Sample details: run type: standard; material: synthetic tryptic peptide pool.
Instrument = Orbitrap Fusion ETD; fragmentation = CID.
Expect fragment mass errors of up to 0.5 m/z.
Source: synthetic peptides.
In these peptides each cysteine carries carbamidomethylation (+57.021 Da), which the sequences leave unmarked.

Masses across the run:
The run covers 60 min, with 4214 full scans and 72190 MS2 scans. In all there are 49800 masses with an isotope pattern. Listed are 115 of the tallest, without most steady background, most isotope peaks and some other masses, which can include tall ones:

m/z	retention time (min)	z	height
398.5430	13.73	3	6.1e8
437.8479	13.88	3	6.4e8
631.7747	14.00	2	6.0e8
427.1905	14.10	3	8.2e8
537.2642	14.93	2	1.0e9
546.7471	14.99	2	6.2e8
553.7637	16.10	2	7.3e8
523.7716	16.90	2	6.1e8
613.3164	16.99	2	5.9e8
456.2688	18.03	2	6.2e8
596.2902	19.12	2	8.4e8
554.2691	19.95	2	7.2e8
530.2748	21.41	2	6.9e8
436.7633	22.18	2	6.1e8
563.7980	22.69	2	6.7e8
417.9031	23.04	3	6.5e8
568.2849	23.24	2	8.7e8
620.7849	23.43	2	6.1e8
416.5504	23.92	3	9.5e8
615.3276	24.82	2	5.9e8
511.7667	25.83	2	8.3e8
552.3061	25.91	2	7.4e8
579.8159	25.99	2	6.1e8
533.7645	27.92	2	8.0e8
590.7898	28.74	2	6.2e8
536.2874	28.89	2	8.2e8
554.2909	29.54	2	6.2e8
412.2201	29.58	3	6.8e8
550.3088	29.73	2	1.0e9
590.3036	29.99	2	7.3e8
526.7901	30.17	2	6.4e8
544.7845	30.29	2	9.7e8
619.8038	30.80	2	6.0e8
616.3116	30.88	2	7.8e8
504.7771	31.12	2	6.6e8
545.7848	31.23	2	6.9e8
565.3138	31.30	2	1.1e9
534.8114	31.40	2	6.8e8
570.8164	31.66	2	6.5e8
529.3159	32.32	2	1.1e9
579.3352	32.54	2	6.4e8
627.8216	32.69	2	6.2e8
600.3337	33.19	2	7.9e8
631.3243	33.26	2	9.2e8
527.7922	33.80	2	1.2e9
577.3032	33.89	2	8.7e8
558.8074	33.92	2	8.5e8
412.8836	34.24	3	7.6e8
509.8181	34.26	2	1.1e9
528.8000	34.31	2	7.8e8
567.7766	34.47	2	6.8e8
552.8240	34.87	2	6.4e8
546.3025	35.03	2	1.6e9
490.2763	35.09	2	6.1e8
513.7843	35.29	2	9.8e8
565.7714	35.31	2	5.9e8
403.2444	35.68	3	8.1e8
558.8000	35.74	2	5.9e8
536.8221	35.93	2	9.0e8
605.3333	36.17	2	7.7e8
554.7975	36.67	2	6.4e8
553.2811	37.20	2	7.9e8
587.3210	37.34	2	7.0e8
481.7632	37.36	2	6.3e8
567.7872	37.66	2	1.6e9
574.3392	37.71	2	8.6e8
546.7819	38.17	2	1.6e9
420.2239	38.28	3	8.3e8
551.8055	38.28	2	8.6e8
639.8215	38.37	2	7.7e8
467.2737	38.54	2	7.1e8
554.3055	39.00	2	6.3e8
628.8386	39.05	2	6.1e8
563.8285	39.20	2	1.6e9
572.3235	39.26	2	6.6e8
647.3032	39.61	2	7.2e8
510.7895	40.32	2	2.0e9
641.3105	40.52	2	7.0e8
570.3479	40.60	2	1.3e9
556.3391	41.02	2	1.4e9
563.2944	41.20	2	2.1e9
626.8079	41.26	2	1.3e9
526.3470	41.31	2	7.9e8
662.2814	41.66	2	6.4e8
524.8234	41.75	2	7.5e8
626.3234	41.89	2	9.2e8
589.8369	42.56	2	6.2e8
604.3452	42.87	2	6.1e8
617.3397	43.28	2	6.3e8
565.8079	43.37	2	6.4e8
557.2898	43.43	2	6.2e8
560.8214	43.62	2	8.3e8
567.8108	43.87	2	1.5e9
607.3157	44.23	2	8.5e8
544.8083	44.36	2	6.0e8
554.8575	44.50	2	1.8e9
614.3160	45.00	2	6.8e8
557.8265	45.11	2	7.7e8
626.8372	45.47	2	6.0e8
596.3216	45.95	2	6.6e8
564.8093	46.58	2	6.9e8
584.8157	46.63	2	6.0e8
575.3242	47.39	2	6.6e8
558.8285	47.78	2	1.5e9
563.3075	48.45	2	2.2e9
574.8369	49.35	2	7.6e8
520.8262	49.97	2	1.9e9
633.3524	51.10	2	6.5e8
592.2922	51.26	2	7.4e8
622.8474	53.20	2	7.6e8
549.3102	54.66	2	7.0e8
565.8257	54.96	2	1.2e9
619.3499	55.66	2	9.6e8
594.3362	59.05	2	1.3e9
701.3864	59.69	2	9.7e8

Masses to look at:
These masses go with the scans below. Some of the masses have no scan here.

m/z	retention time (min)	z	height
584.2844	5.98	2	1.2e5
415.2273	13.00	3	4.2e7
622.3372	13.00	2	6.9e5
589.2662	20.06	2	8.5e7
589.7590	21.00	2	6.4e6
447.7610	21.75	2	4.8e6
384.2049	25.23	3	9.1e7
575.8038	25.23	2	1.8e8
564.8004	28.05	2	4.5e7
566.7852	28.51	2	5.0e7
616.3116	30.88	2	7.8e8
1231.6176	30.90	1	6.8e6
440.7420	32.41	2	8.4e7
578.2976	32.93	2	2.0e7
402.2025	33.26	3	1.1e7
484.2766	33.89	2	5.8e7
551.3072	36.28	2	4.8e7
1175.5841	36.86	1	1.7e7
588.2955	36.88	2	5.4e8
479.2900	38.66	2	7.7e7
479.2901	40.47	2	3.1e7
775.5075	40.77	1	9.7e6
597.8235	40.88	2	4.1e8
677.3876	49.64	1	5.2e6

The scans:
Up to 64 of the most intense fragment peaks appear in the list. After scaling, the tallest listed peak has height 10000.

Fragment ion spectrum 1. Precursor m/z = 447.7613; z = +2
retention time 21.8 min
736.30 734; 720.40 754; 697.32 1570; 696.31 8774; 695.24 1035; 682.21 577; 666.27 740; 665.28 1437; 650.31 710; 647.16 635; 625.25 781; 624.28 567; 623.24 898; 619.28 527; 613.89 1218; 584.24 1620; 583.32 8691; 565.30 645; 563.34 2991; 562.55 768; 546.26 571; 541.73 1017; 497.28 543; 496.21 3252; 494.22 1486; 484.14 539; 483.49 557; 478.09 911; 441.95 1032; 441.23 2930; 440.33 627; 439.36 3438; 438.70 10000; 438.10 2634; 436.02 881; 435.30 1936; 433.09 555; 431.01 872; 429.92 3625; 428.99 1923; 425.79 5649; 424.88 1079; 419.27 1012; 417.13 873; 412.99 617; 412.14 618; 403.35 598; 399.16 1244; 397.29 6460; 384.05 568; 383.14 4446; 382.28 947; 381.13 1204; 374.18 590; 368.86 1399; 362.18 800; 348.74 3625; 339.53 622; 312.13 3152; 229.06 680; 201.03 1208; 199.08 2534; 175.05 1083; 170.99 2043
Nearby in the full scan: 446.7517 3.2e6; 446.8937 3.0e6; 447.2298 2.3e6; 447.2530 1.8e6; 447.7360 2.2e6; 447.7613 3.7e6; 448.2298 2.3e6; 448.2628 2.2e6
Fragment matches:
175.05  y1
383.14  y3
496.21  y4
583.32  y5
696.31  y6
348.74  y6²⁺
397.29  y7²⁺
199.08  b2
399.16  b4
720.40  b7
381.13  b4-H2O
494.22  b5-H2O
170.99  a2
312.13  y2 or b3
438.70  precursor-H2O²⁺
384.05  y3 M+1
497.28  y4 M+1
584.24  y5 M+1
697.32  y6 M+1
Call: TPISIAHR (prob. 0.99)

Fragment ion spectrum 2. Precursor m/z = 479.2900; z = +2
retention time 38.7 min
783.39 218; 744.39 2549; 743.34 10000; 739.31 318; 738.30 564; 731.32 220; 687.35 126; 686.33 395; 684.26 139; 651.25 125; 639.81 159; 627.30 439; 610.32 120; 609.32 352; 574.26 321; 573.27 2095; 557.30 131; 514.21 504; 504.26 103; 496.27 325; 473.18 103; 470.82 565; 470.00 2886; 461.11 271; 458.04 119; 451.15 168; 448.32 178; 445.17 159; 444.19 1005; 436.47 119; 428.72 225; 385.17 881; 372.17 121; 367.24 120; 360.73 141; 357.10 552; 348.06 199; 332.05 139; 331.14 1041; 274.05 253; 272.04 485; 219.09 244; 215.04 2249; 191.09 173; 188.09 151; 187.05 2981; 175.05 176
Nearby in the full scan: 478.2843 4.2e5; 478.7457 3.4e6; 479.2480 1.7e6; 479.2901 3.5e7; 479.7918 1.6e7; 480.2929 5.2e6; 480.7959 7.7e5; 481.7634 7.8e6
Fragment matches:
331.14  y3
444.19  y4
573.27  y5
686.33  y6
743.34  y7
428.72  y8²⁺
215.04  b2
272.04  b3
385.17  b4
514.21  b5
627.30  b6
783.39  b7
496.27  b5-H2O
609.32  b6-H2O
187.05  a2
357.10  a4
470.00  precursor-H2O²⁺
445.17  y4 M+1
574.26  y5 M+1
610.32  b6-H2O M+1
687.35  y6 M+1
744.39  y7 M+1
Call: TLGLELRGV (prob. 0.99)

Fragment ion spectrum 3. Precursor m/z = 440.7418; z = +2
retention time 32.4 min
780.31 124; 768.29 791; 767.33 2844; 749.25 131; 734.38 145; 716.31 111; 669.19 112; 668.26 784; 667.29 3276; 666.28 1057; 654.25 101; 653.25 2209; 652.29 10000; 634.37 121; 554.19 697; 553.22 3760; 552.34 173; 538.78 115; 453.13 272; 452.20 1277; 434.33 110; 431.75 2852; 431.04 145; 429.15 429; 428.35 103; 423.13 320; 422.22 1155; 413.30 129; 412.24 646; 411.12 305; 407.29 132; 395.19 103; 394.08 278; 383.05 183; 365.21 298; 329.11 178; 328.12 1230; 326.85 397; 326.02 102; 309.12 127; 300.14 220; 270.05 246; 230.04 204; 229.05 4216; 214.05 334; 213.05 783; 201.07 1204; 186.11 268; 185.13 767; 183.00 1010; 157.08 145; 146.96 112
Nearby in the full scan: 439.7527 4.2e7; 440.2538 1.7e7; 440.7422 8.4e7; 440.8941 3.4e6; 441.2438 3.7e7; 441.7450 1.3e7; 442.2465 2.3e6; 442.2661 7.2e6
Fragment matches:
365.21  y3
452.20  y4
553.22  y5
652.29  y6
326.85  y6²⁺
767.33  y7
229.05  b2
328.12  b3
429.15  b4
411.12  b4-H2O
300.14  a3
201.07  a2 or y2-NH3
431.75  precursor-H2O²⁺
453.13  y4 M+1
554.19  y5 M+1
653.25  y6 M+1
768.29  y7 M+1
Call: IDVTSFAK (prob. 0.99)

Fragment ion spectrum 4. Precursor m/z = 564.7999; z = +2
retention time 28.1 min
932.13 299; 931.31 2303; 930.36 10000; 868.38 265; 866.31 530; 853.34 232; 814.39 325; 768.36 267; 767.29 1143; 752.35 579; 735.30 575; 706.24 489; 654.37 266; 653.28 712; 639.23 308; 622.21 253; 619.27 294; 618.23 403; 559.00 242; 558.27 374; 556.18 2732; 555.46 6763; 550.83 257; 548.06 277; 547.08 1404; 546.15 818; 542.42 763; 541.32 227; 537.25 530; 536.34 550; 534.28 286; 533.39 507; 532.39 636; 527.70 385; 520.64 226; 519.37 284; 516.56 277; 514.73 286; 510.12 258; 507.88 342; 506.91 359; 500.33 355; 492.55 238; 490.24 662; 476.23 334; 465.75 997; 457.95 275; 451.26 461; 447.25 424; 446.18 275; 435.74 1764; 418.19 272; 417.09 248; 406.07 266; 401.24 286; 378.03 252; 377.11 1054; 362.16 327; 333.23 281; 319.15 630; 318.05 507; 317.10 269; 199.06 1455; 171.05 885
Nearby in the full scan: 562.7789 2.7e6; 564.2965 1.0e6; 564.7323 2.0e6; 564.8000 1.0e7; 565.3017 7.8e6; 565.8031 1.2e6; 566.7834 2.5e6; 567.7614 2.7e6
Fragment matches:
377.11  y3
490.24  y4
653.28  y5
767.29  y6
930.36  y7
465.75  y7²⁺
199.06  b2
362.16  b3
476.23  b4
639.23  b5
752.35  b6
853.34  b7
622.21  b5-NH3
735.30  b6-NH3
171.05  a2
555.46  precursor-H2O²⁺
378.03  y3 M+1
654.37  y5 M+1
768.36  y6 M+1
931.31  y7 M+1
Call: VVYNYITEK (prob. 0.99)

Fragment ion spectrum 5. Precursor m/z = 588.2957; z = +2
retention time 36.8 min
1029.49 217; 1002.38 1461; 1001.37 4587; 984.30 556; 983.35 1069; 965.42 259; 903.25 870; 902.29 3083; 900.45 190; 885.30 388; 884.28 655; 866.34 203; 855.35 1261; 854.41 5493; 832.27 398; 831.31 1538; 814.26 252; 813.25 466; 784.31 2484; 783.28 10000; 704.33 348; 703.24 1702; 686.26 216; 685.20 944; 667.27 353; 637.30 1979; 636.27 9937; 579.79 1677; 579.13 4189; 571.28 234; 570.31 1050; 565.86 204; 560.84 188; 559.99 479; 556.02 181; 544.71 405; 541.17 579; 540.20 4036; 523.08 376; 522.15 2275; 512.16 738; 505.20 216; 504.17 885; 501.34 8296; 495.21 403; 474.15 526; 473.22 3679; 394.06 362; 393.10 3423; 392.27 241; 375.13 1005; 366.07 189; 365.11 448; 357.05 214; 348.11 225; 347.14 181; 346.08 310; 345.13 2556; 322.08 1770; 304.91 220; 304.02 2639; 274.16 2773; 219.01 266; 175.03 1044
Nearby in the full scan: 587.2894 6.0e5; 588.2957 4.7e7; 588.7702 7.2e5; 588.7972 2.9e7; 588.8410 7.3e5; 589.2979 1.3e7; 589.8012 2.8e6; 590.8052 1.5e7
Fragment matches:
274.16  y2
345.13  y3
473.22  y4
636.27  y5
783.28  y6
392.27  y6²⁺
854.41  y7
501.34  y8²⁺
544.71  y9²⁺
322.08  b3
393.10  b4
540.20  b5
703.24  b6
831.31  b7
902.29  b8
304.02  b3-H2O
375.13  b4-H2O
522.15  b5-H2O
685.20  b6-H2O
813.25  b7-H2O
884.28  b8-H2O
983.35  b9-H2O
365.11  a4
512.16  a5
175.03  b2 or y1
1001.37  y8 or b9
579.13  precursor-H2O²⁺
394.06  b4 M+1
474.15  y4 M+1
523.08  b5-H2O M+1
541.17  b5 M+1
637.30  y5 M+1
704.33  b6 M+1
784.31  y6 M+1
832.27  b7 M+1
855.35  y7 M+1
903.25  b8 M+1
Call: SSFAFYQAVR (prob. 0.99)

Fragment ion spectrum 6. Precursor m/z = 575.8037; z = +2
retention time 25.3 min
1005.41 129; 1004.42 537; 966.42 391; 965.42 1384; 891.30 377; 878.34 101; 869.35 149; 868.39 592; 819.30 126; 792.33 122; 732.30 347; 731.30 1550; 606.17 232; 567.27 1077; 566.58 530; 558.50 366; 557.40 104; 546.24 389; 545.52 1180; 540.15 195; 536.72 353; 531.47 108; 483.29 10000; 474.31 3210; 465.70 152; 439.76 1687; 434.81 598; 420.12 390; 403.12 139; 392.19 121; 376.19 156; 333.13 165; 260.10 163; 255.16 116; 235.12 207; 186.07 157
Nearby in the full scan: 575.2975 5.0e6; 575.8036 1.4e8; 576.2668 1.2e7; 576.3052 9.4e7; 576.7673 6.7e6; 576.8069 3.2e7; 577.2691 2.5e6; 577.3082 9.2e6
Fragment matches:
260.10  y2
545.52  y4
731.30  y6
868.39  y7
434.81  y7²⁺
965.42  y8
483.29  y8²⁺
420.12  b4
606.17  b6
891.30  b8
1004.42  b9
474.31  y8-H2O²⁺
403.12  b4-NH3
566.58  precursor-H2O²⁺
732.30  y6 M+1
869.35  y7 M+1
966.42  y8 M+1
1005.41  b9 M+1
Call: ANPHGEWVLK (prob. 0.99)

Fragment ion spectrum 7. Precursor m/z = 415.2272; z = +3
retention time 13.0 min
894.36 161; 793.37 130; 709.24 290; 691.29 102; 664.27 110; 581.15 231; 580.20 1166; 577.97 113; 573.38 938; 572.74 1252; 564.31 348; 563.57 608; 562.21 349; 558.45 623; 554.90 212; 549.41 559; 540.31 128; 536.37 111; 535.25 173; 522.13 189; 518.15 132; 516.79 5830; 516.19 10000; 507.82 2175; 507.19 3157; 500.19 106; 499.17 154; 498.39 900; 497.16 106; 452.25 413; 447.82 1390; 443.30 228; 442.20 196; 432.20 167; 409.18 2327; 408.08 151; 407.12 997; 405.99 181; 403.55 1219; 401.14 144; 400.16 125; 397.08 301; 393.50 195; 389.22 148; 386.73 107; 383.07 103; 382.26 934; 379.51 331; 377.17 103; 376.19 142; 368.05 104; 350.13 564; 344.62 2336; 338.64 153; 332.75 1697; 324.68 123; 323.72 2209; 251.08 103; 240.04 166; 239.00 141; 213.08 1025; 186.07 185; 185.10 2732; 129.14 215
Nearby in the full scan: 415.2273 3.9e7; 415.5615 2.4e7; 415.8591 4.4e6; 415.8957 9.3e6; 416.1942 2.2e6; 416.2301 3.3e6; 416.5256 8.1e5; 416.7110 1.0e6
Fragment matches:
407.12  y3
332.75  y5²⁺
397.08  y6²⁺
447.82  y7²⁺
516.19  y8²⁺
344.62  y8³⁺
572.74  y9²⁺
382.26  y9³⁺
213.08  b2
350.13  b3
580.20  b5
709.24  b6
549.41  b9²⁺
129.14  y1-H2O
323.72  y5-H2O²⁺
507.19  y8-H2O²⁺
562.21  b5-H2O
185.10  a2
409.18  precursor-H2O³⁺
408.08  y3 M+1
581.15  b5 M+1
Call: VIHTEEKPYK (prob. 0.99)

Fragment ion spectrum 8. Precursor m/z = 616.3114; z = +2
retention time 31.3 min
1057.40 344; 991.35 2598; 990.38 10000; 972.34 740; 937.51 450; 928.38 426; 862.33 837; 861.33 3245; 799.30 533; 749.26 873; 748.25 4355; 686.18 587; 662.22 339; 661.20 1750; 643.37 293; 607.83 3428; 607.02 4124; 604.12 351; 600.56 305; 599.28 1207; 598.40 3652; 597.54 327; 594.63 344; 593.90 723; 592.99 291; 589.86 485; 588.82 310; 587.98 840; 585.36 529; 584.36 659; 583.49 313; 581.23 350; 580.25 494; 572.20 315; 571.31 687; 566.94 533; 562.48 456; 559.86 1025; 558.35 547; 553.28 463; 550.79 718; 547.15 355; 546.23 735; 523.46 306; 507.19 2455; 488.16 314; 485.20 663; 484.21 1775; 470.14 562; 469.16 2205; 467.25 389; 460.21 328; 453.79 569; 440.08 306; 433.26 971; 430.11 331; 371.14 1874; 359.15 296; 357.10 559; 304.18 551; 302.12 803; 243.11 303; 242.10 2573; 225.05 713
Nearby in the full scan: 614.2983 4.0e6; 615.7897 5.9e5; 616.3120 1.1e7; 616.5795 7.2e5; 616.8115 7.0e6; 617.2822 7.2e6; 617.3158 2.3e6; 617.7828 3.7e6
Fragment matches:
304.18  y2
433.26  y3
546.23  y4
661.20  y5
748.25  y6
861.33  y7
990.38  y8
559.86  y9²⁺
242.10  b2
371.14  b3
484.21  b4
571.31  b5
686.18  b6
799.30  b7
928.38  b8
1057.40  b9
972.34  y8-H2O
225.05  b2-NH3
467.25  b4-NH3
553.28  b5-H2O
607.02  precursor-H2O²⁺
485.20  b4 M+1
547.15  y4 M+1
572.20  b5 M+1
662.22  y5 M+1
749.26  y6 M+1
862.33  y7 M+1
991.35  y8 M+1
Call: LQELSDLEER (prob. 0.99)

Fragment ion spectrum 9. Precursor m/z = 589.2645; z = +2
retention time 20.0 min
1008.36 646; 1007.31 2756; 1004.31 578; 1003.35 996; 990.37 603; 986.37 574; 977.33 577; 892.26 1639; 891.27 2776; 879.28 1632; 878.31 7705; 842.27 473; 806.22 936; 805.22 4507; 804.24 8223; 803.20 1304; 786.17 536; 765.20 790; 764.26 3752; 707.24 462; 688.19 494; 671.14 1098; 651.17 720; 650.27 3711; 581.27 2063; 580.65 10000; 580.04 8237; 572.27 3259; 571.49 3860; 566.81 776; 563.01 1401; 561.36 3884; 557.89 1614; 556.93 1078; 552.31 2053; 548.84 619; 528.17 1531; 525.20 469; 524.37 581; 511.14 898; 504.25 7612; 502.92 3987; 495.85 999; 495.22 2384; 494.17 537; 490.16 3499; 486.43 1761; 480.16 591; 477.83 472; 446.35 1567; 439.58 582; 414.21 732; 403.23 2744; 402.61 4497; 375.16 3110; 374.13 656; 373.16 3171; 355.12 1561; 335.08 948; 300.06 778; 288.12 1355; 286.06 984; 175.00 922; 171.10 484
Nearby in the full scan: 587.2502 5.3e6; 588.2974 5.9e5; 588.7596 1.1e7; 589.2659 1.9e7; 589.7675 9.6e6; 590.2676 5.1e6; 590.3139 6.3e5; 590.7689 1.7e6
Fragment matches:
175.00  y1
288.12  y2
375.16  y3
490.16  y4
650.27  y5
764.26  y6
878.31  y7
439.58  y7²⁺
1007.31  y8
504.25  y8²⁺
171.10  b2
300.06  b3
414.21  b4
528.17  b5
688.19  b6
803.20  b7
1003.35  b9
990.37  y8-NH3
495.22  y8-H2O²⁺
511.14  b5-NH3
671.14  b6-NH3
786.17  b7-NH3
986.37  b9-NH3
580.65  precursor-H2O²⁺
651.17  y5 M+1
765.20  y6 M+1
879.28  y7 M+1
1004.31  b9 M+1
1008.36  y8 M+1
Call: GLENNCDSLR (prob. 0.99)

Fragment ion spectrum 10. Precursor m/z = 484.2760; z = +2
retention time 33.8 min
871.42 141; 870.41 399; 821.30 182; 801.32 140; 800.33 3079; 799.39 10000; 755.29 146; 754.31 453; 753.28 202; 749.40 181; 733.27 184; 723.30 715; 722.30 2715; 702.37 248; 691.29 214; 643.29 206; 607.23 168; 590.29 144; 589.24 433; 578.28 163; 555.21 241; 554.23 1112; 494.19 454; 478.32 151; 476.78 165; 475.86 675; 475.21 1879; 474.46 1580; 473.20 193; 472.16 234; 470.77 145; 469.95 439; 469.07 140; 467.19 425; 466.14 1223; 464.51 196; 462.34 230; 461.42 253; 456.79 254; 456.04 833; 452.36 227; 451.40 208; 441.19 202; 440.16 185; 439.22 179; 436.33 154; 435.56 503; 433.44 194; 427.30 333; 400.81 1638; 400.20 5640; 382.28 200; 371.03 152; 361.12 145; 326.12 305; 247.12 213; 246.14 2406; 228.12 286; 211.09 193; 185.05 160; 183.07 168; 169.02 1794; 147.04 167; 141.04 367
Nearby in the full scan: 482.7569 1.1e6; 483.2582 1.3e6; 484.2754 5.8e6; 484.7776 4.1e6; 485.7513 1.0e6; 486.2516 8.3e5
Fragment matches:
474.46  y4
702.37  y6
799.39  y7
400.20  y7²⁺
169.02  b2
494.19  b5
691.29  b7-NH3
141.04  a2
466.14  a5
475.21  precursor-H2O²⁺
800.33  y7 M+1
Call: [Gln->pyro-Glu]-QGPLDLTLK (prob. 0.99)

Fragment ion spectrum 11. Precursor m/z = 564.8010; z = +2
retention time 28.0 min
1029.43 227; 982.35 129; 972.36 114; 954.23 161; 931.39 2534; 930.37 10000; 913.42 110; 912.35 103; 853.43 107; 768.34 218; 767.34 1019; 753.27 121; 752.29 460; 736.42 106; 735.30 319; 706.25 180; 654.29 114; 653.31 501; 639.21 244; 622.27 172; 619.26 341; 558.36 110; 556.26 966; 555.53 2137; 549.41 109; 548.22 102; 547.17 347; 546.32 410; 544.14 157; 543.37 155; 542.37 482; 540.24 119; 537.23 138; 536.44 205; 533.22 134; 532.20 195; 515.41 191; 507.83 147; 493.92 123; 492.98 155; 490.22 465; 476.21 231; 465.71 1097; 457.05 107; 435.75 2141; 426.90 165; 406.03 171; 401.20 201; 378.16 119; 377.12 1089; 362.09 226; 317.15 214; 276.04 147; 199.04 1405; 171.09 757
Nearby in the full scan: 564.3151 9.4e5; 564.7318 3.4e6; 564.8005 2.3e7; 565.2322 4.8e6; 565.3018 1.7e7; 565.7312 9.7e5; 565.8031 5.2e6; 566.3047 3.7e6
Same precursor as scan 4 and at about the same time. Recurring here: scan 4's b5, b6, y3, y4, y5, y6, y7 and y7²⁺.
Fragment matches:
377.12  y3
490.22  y4
653.31  y5
767.34  y6
930.37  y7
465.71  y7²⁺
1029.43  y8
199.04  b2
362.09  b3
476.21  b4
639.21  b5
752.29  b6
735.30  b6-NH3
171.09  a2
555.53  precursor-H2O²⁺
378.16  y3 M+1
654.29  y5 M+1
736.42  b6-NH3 M+1
753.27  b6 M+1
768.34  y6 M+1
931.39  y7 M+1
Call: VVYNYITEK (prob. 0.99)

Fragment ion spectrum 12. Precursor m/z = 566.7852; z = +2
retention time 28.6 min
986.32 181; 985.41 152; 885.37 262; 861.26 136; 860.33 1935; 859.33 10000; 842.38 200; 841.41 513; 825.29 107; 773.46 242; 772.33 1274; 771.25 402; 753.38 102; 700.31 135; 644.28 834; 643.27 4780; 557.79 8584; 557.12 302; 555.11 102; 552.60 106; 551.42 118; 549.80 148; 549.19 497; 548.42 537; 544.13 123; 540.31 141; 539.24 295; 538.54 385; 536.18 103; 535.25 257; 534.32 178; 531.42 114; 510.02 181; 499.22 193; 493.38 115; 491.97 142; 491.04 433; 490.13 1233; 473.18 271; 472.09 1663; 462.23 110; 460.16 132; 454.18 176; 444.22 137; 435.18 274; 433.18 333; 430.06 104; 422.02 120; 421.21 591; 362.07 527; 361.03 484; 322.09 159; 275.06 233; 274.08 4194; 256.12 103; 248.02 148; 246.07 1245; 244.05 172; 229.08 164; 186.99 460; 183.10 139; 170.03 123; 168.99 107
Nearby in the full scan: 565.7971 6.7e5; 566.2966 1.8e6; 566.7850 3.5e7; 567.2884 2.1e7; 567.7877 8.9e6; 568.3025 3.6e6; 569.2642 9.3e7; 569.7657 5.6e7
Fragment matches:
362.07  y3
433.18  y4
643.27  y6
772.33  y7
859.33  y8
274.08  b2
361.03  b3
490.13  b4
771.25  b7
885.37  b8
841.41  y8-H2O
421.21  y8-H2O²⁺
472.09  b4-H2O
246.07  a2
557.79  precursor-H2O²⁺
473.18  b4-H2O M+1
491.04  b4 M+1
644.28  y6 M+1
773.46  y7 M+1
860.33  y8 M+1
Call: SWSEPLANTK (prob. 0.99)

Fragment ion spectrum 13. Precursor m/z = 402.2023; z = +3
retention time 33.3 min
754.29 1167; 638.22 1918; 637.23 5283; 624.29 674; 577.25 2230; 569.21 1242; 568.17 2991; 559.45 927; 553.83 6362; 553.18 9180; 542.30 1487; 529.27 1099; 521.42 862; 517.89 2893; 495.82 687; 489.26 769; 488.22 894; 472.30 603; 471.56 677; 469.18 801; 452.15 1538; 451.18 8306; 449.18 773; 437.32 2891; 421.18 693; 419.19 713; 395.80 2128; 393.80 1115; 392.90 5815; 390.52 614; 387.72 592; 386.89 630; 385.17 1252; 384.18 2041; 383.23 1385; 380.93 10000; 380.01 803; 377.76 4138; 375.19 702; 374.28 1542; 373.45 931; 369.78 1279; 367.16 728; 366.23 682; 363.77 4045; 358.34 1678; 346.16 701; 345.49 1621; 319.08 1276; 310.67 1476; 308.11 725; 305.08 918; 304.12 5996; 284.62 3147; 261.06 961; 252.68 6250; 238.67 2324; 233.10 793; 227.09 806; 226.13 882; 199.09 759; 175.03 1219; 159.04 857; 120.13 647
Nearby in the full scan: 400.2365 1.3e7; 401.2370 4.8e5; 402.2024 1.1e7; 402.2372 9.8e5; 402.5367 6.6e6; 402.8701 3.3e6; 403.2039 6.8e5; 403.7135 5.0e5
Fragment matches:
175.03  y1
304.12  y2
451.18  y3
226.13  y3²⁺
637.23  y4
319.08  y4²⁺
392.90  y5²⁺
449.18  y6²⁺
517.89  y7²⁺
553.18  y8²⁺
308.11  b3
421.18  b4
568.17  b5
284.62  b5²⁺
754.29  b6
377.76  b6²⁺
120.13  immonium F
159.04  immonium W
452.15  y3 M+1
569.21  b5 M+1
638.22  y4 M+1
Call: VAHLM[Oxidation]WFER (prob. 0.99)

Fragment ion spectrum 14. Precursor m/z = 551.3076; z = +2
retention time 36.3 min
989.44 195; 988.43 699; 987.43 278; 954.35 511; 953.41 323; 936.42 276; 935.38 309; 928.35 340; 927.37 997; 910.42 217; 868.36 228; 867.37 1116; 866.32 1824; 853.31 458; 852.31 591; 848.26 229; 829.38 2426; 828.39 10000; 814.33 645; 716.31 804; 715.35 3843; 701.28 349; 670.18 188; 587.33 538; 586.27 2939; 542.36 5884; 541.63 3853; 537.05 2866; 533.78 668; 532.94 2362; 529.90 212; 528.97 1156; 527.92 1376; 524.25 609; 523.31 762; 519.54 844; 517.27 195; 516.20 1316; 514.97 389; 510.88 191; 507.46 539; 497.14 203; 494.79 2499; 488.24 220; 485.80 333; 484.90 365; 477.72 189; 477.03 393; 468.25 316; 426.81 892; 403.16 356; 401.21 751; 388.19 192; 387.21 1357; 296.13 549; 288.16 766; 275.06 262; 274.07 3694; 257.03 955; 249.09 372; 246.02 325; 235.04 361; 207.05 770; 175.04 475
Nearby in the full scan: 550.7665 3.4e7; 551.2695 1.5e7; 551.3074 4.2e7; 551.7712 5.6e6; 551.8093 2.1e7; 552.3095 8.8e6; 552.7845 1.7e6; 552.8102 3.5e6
Fragment matches:
175.04  y1
288.16  y2
401.21  y3
586.27  y5
715.35  y6
828.39  y7
988.43  y8
494.79  y8²⁺
274.07  b2
387.21  b3
516.20  b4
701.28  b6
814.33  b7
927.37  b8
257.03  b2-NH3
910.42  b8-NH3
246.02  a2
488.24  a4
542.36  precursor-H2O²⁺
388.19  b3 M+1
517.27  b4 M+1
587.33  y5 M+1
716.31  y6 M+1
829.38  y7 M+1
928.35  b8 M+1
989.44  y8 M+1
Call: ICLEGQLIR (prob. 0.99)

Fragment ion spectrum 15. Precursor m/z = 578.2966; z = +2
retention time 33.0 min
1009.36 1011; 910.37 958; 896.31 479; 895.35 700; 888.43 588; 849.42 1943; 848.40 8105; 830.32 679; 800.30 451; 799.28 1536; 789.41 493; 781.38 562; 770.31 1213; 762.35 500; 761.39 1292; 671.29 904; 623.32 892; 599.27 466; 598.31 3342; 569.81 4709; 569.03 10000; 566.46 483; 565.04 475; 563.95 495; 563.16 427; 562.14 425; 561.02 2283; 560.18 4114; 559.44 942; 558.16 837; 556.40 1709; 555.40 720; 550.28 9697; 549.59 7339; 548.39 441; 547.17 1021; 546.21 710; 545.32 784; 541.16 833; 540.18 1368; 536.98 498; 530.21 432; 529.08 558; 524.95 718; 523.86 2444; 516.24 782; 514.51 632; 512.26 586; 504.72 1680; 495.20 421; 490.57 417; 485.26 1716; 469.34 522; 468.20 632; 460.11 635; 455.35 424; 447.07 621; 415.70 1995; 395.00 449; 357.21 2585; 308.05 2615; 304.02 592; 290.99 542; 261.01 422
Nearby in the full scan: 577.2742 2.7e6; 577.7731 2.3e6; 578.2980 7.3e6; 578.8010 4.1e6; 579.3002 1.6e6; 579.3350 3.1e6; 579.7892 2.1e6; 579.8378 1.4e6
Fragment matches:
357.21  y3
485.26  y4
598.31  y5
761.39  y6
848.40  y7
504.72  y8²⁺
308.05  b2
395.00  b3
558.16  b4
671.29  b5
799.28  b6
896.31  b7
1009.36  b8
468.20  y4-NH3
830.32  y7-H2O
415.70  y7-H2O²⁺
540.18  b4-H2O
569.03  precursor-H2O²⁺
599.27  y5 M+1
762.35  y6 M+1
800.30  b6 M+1
849.42  y7 M+1
Call: FCSYIQPLK (prob. 0.99)

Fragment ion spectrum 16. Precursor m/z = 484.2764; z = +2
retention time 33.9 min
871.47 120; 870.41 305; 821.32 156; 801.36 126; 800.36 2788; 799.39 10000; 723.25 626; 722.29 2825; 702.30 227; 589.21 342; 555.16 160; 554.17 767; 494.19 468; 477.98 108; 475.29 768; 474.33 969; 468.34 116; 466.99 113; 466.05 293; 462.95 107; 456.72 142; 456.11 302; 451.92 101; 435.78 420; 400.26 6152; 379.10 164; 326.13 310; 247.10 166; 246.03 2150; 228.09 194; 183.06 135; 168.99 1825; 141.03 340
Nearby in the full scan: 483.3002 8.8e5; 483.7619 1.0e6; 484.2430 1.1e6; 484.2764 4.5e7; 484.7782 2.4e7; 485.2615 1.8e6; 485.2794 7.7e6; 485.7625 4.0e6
Same precursor as scan 10 and at about the same time. The peaks in common include that scan's b2, b5, y4, y6, y7 and y7²⁺.
Fragment matches:
474.33  y4
702.30  y6
799.39  y7
400.26  y7²⁺
168.99  b2
379.10  b4
494.19  b5
821.32  b8
456.11  y4-H2O
141.03  a2
466.05  a5
800.36  y7 M+1
Call: [Gln->pyro-Glu]-QGPLDLTLK (prob. 0.99)

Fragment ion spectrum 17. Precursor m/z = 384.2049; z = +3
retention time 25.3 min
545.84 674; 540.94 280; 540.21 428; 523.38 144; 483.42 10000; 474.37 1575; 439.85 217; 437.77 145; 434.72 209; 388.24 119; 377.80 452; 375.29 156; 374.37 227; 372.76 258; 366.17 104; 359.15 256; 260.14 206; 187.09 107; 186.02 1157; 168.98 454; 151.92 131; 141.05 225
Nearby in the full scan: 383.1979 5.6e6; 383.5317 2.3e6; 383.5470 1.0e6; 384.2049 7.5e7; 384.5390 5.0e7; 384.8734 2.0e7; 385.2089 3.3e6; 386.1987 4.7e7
The same neutral mass as scan 6, in a different charge state and at about the same time. The peaks in common include scan 6's y2, y7²⁺ and y8²⁺.
Fragment matches:
260.14  y2
359.15  y3
434.72  y7²⁺
483.42  y8²⁺
540.21  y9²⁺
186.02  b2
474.37  y8-H2O²⁺
168.98  b2-NH3
Call: ANPHGEWVLK (prob. 0.99)

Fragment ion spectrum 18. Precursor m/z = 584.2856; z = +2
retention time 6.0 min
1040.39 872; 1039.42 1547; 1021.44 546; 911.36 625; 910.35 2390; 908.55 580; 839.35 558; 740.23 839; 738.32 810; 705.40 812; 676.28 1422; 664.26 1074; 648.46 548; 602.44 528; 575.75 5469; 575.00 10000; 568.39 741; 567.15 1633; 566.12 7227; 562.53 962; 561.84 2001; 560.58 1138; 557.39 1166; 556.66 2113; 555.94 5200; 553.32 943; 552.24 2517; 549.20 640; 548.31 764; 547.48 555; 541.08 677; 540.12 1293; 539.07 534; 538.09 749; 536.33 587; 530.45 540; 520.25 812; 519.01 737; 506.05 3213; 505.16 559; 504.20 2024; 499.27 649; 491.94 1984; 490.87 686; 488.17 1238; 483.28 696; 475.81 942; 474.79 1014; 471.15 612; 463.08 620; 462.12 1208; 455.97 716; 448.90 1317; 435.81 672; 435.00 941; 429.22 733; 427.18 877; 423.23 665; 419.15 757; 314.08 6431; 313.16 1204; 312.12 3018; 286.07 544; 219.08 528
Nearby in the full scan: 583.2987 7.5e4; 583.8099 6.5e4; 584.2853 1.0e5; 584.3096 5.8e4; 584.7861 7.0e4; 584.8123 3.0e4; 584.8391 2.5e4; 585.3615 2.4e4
Fragment matches:
504.20  y4
676.28  y6
839.35  y7
910.35  y8
1039.42  y9
520.25  y9²⁺
549.20  b5
664.26  b6
286.07  y2-H2O
1021.44  y9-H2O
312.12  b3-NH3
575.00  precursor-H2O²⁺
505.16  y4 M+1
911.36  y8 M+1
1040.39  y9 M+1
Call: KEAYGDISER (prob. 0.85); something unlisted (prob. 0.15)

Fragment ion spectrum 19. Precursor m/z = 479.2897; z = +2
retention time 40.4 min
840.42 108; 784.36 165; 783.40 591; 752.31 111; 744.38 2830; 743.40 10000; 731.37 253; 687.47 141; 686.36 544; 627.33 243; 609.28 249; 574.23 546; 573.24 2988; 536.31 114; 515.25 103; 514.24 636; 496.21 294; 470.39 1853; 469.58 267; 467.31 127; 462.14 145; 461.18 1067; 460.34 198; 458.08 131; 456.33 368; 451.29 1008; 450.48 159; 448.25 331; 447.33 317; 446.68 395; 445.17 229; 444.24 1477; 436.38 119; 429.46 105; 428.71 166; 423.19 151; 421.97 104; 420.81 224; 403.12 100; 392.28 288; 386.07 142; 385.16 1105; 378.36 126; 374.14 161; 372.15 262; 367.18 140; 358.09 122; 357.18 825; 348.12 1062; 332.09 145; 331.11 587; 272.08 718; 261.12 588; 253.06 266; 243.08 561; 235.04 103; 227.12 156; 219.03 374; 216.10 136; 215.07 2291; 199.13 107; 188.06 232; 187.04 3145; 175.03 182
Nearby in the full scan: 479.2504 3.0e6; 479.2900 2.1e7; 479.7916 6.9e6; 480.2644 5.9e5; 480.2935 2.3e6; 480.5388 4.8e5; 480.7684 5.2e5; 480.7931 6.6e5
The same precursor as scan 2, but 2 min later. Shared peaks include that scan's b5, b6, b7, y3, y4, y5, y6 and y7.
Fragment matches:
331.11  y3
444.24  y4
573.24  y5
686.36  y6
743.40  y7
372.15  y7²⁺
215.07  b2
272.08  b3
385.16  b4
514.24  b5
627.33  b6
783.40  b7
496.21  b5-H2O
609.28  b6-H2O
187.04  a2
357.18  a4
470.39  precursor-H2O²⁺
386.07  b4 M+1
445.17  y4 M+1
515.25  b5 M+1
574.23  y5 M+1
687.47  y6 M+1
744.38  y7 M+1
784.36  b7 M+1
Call: TLGLELRGV (prob. 0.99)

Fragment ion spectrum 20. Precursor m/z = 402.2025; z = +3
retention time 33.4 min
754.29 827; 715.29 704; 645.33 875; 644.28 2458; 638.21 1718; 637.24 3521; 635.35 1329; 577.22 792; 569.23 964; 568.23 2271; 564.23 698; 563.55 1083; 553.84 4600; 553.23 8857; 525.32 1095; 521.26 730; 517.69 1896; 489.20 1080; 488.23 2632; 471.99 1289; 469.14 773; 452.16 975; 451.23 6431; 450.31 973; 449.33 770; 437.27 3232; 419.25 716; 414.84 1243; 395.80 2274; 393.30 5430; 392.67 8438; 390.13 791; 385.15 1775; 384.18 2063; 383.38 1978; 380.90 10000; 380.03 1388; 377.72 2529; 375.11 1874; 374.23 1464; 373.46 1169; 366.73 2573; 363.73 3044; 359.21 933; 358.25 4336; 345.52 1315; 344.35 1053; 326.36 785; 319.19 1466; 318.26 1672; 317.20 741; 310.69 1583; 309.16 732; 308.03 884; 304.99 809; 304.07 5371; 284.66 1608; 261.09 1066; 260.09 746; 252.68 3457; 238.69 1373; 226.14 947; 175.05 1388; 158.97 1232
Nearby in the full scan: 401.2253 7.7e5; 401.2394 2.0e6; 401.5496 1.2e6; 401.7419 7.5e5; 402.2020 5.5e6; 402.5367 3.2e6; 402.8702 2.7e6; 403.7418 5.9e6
Same precursor as scan 13 and at about the same time. Recurring here: that scan's b6²⁺, y1, y2, y4, y5²⁺, y6²⁺, y7²⁺ and y8²⁺.
Fragment matches:
175.05  y1
304.07  y2
637.24  y4
392.67  y5²⁺
449.33  y6²⁺
517.69  y7²⁺
553.23  y8²⁺
308.03  b3
568.23  b5
284.66  b5²⁺
754.29  b6
377.72  b6²⁺
451.23  y3 or b7²⁺
158.97  immonium W
569.23  b5 M+1
638.21  y4 M+1
Call: VAHLM[Oxidation]WFER (prob. 0.99)

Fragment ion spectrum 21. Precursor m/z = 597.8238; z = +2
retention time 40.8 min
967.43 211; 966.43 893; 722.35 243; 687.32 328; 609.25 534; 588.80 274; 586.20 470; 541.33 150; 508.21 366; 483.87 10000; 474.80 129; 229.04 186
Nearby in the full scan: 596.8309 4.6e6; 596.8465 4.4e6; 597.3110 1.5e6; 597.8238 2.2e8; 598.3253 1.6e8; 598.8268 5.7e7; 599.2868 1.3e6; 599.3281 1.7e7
Fragment matches:
508.21  y4
609.25  y5
722.35  y6
966.43  y8
483.87  y8²⁺
229.04  b2
586.20  b5
687.32  b6
588.80  precursor-H2O²⁺
967.43  y8 M+1
Call: LDPFLTPYTK (prob. 0.99)

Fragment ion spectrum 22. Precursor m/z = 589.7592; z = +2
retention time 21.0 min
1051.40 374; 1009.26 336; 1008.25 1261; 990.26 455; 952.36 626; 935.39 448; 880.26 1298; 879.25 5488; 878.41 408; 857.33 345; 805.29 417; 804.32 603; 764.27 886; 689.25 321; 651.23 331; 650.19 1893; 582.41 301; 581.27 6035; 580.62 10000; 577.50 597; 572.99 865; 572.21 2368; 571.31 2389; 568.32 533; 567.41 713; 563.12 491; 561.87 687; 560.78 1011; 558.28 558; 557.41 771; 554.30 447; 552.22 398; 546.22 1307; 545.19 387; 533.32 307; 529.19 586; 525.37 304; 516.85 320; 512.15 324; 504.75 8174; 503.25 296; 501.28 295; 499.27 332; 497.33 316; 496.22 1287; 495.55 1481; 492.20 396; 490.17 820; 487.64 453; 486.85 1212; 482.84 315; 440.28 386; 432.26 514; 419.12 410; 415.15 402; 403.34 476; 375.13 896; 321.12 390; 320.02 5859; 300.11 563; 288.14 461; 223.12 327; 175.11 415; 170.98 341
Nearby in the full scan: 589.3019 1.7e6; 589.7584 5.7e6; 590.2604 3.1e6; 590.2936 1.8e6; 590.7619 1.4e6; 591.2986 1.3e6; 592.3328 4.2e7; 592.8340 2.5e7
Against scan 9, this peptide measures about 0.99 Da heavier. Recurring here: that scan's b3, y1, y2, y3, y4, y5, y6 and y8²⁺.
Fragment matches:
175.11  y1
288.14  y2
375.13  y3
490.17  y4
650.19  y5
764.27  y6
879.25  y7
1008.25  y8
504.75  y8²⁺
170.98  b2
300.11  b3
415.15  b4
529.19  b5
689.25  b6
804.32  b7
990.26  y8-H2O
495.55  y8-H2O²⁺
512.15  b5-NH3
580.62  precursor-H2O²⁺
651.23  y5 M+1
880.26  y7 M+1
1009.26  y8 M+1
Call: GLEN[Deamidated]NCDSLR (prob. 0.98)

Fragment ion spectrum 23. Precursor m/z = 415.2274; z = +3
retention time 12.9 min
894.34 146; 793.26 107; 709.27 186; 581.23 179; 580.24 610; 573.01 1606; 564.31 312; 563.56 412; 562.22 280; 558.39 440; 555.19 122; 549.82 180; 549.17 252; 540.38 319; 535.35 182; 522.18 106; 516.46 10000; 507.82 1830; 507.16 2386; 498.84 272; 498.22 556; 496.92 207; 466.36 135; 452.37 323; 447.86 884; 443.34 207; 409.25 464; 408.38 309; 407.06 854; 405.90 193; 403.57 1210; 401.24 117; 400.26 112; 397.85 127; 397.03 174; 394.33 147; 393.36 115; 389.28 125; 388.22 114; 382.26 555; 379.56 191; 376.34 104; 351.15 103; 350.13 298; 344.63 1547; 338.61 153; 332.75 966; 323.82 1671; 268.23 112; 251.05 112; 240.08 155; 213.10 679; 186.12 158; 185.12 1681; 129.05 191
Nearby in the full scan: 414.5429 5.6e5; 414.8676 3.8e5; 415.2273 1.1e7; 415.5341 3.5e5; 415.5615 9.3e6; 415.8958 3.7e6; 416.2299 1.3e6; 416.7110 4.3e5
The same precursor as scan 7 and at about the same time. Shared peaks include scan 7's b9²⁺, y3, y5²⁺, y7²⁺, y8²⁺, y8³⁺, y9²⁺ and y9³⁺.
Fragment matches:
407.06  y3
332.75  y5²⁺
447.86  y7²⁺
516.46  y8²⁺
344.63  y8³⁺
573.01  y9²⁺
382.26  y9³⁺
213.10  b2
350.13  b3
580.24  b5
549.17  b9²⁺
323.82  y5-H2O²⁺
507.16  y8-H2O²⁺
562.22  b5-H2O
540.38  b9-H2O²⁺
185.12  a2
409.25  precursor-H2O³⁺
351.15  b3 M+1
581.23  b5 M+1
Call: VIHTEEKPYK (prob. 0.99)

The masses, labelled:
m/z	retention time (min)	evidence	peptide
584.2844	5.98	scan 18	KEAYGDISER
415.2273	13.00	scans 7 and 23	VIHTEEKPYK
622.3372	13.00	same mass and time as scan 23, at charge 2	VIHTEEKPYK
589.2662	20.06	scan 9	GLENNCDSLR
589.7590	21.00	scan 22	GLEN[Deamidated]NCDSLR
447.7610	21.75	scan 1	TPISIAHR
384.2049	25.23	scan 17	ANPHGEWVLK
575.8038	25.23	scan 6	ANPHGEWVLK
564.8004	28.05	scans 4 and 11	VVYNYITEK
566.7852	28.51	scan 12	SWSEPLANTK
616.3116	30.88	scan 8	LQELSDLEER
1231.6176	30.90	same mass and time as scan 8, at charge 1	LQELSDLEER
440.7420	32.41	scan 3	IDVTSFAK
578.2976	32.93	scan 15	FCSYIQPLK
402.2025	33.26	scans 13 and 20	VAHLM[Oxidation]WFER
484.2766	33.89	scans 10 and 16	[Gln->pyro-Glu]-QGPLDLTLK
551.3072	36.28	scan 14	ICLEGQLIR
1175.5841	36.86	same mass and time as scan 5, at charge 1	SSFAFYQAVR
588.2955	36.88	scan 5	SSFAFYQAVR
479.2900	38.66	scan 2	TLGLELRGV
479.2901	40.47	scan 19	TLGLELRGV
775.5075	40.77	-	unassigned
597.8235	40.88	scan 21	LDPFLTPYTK
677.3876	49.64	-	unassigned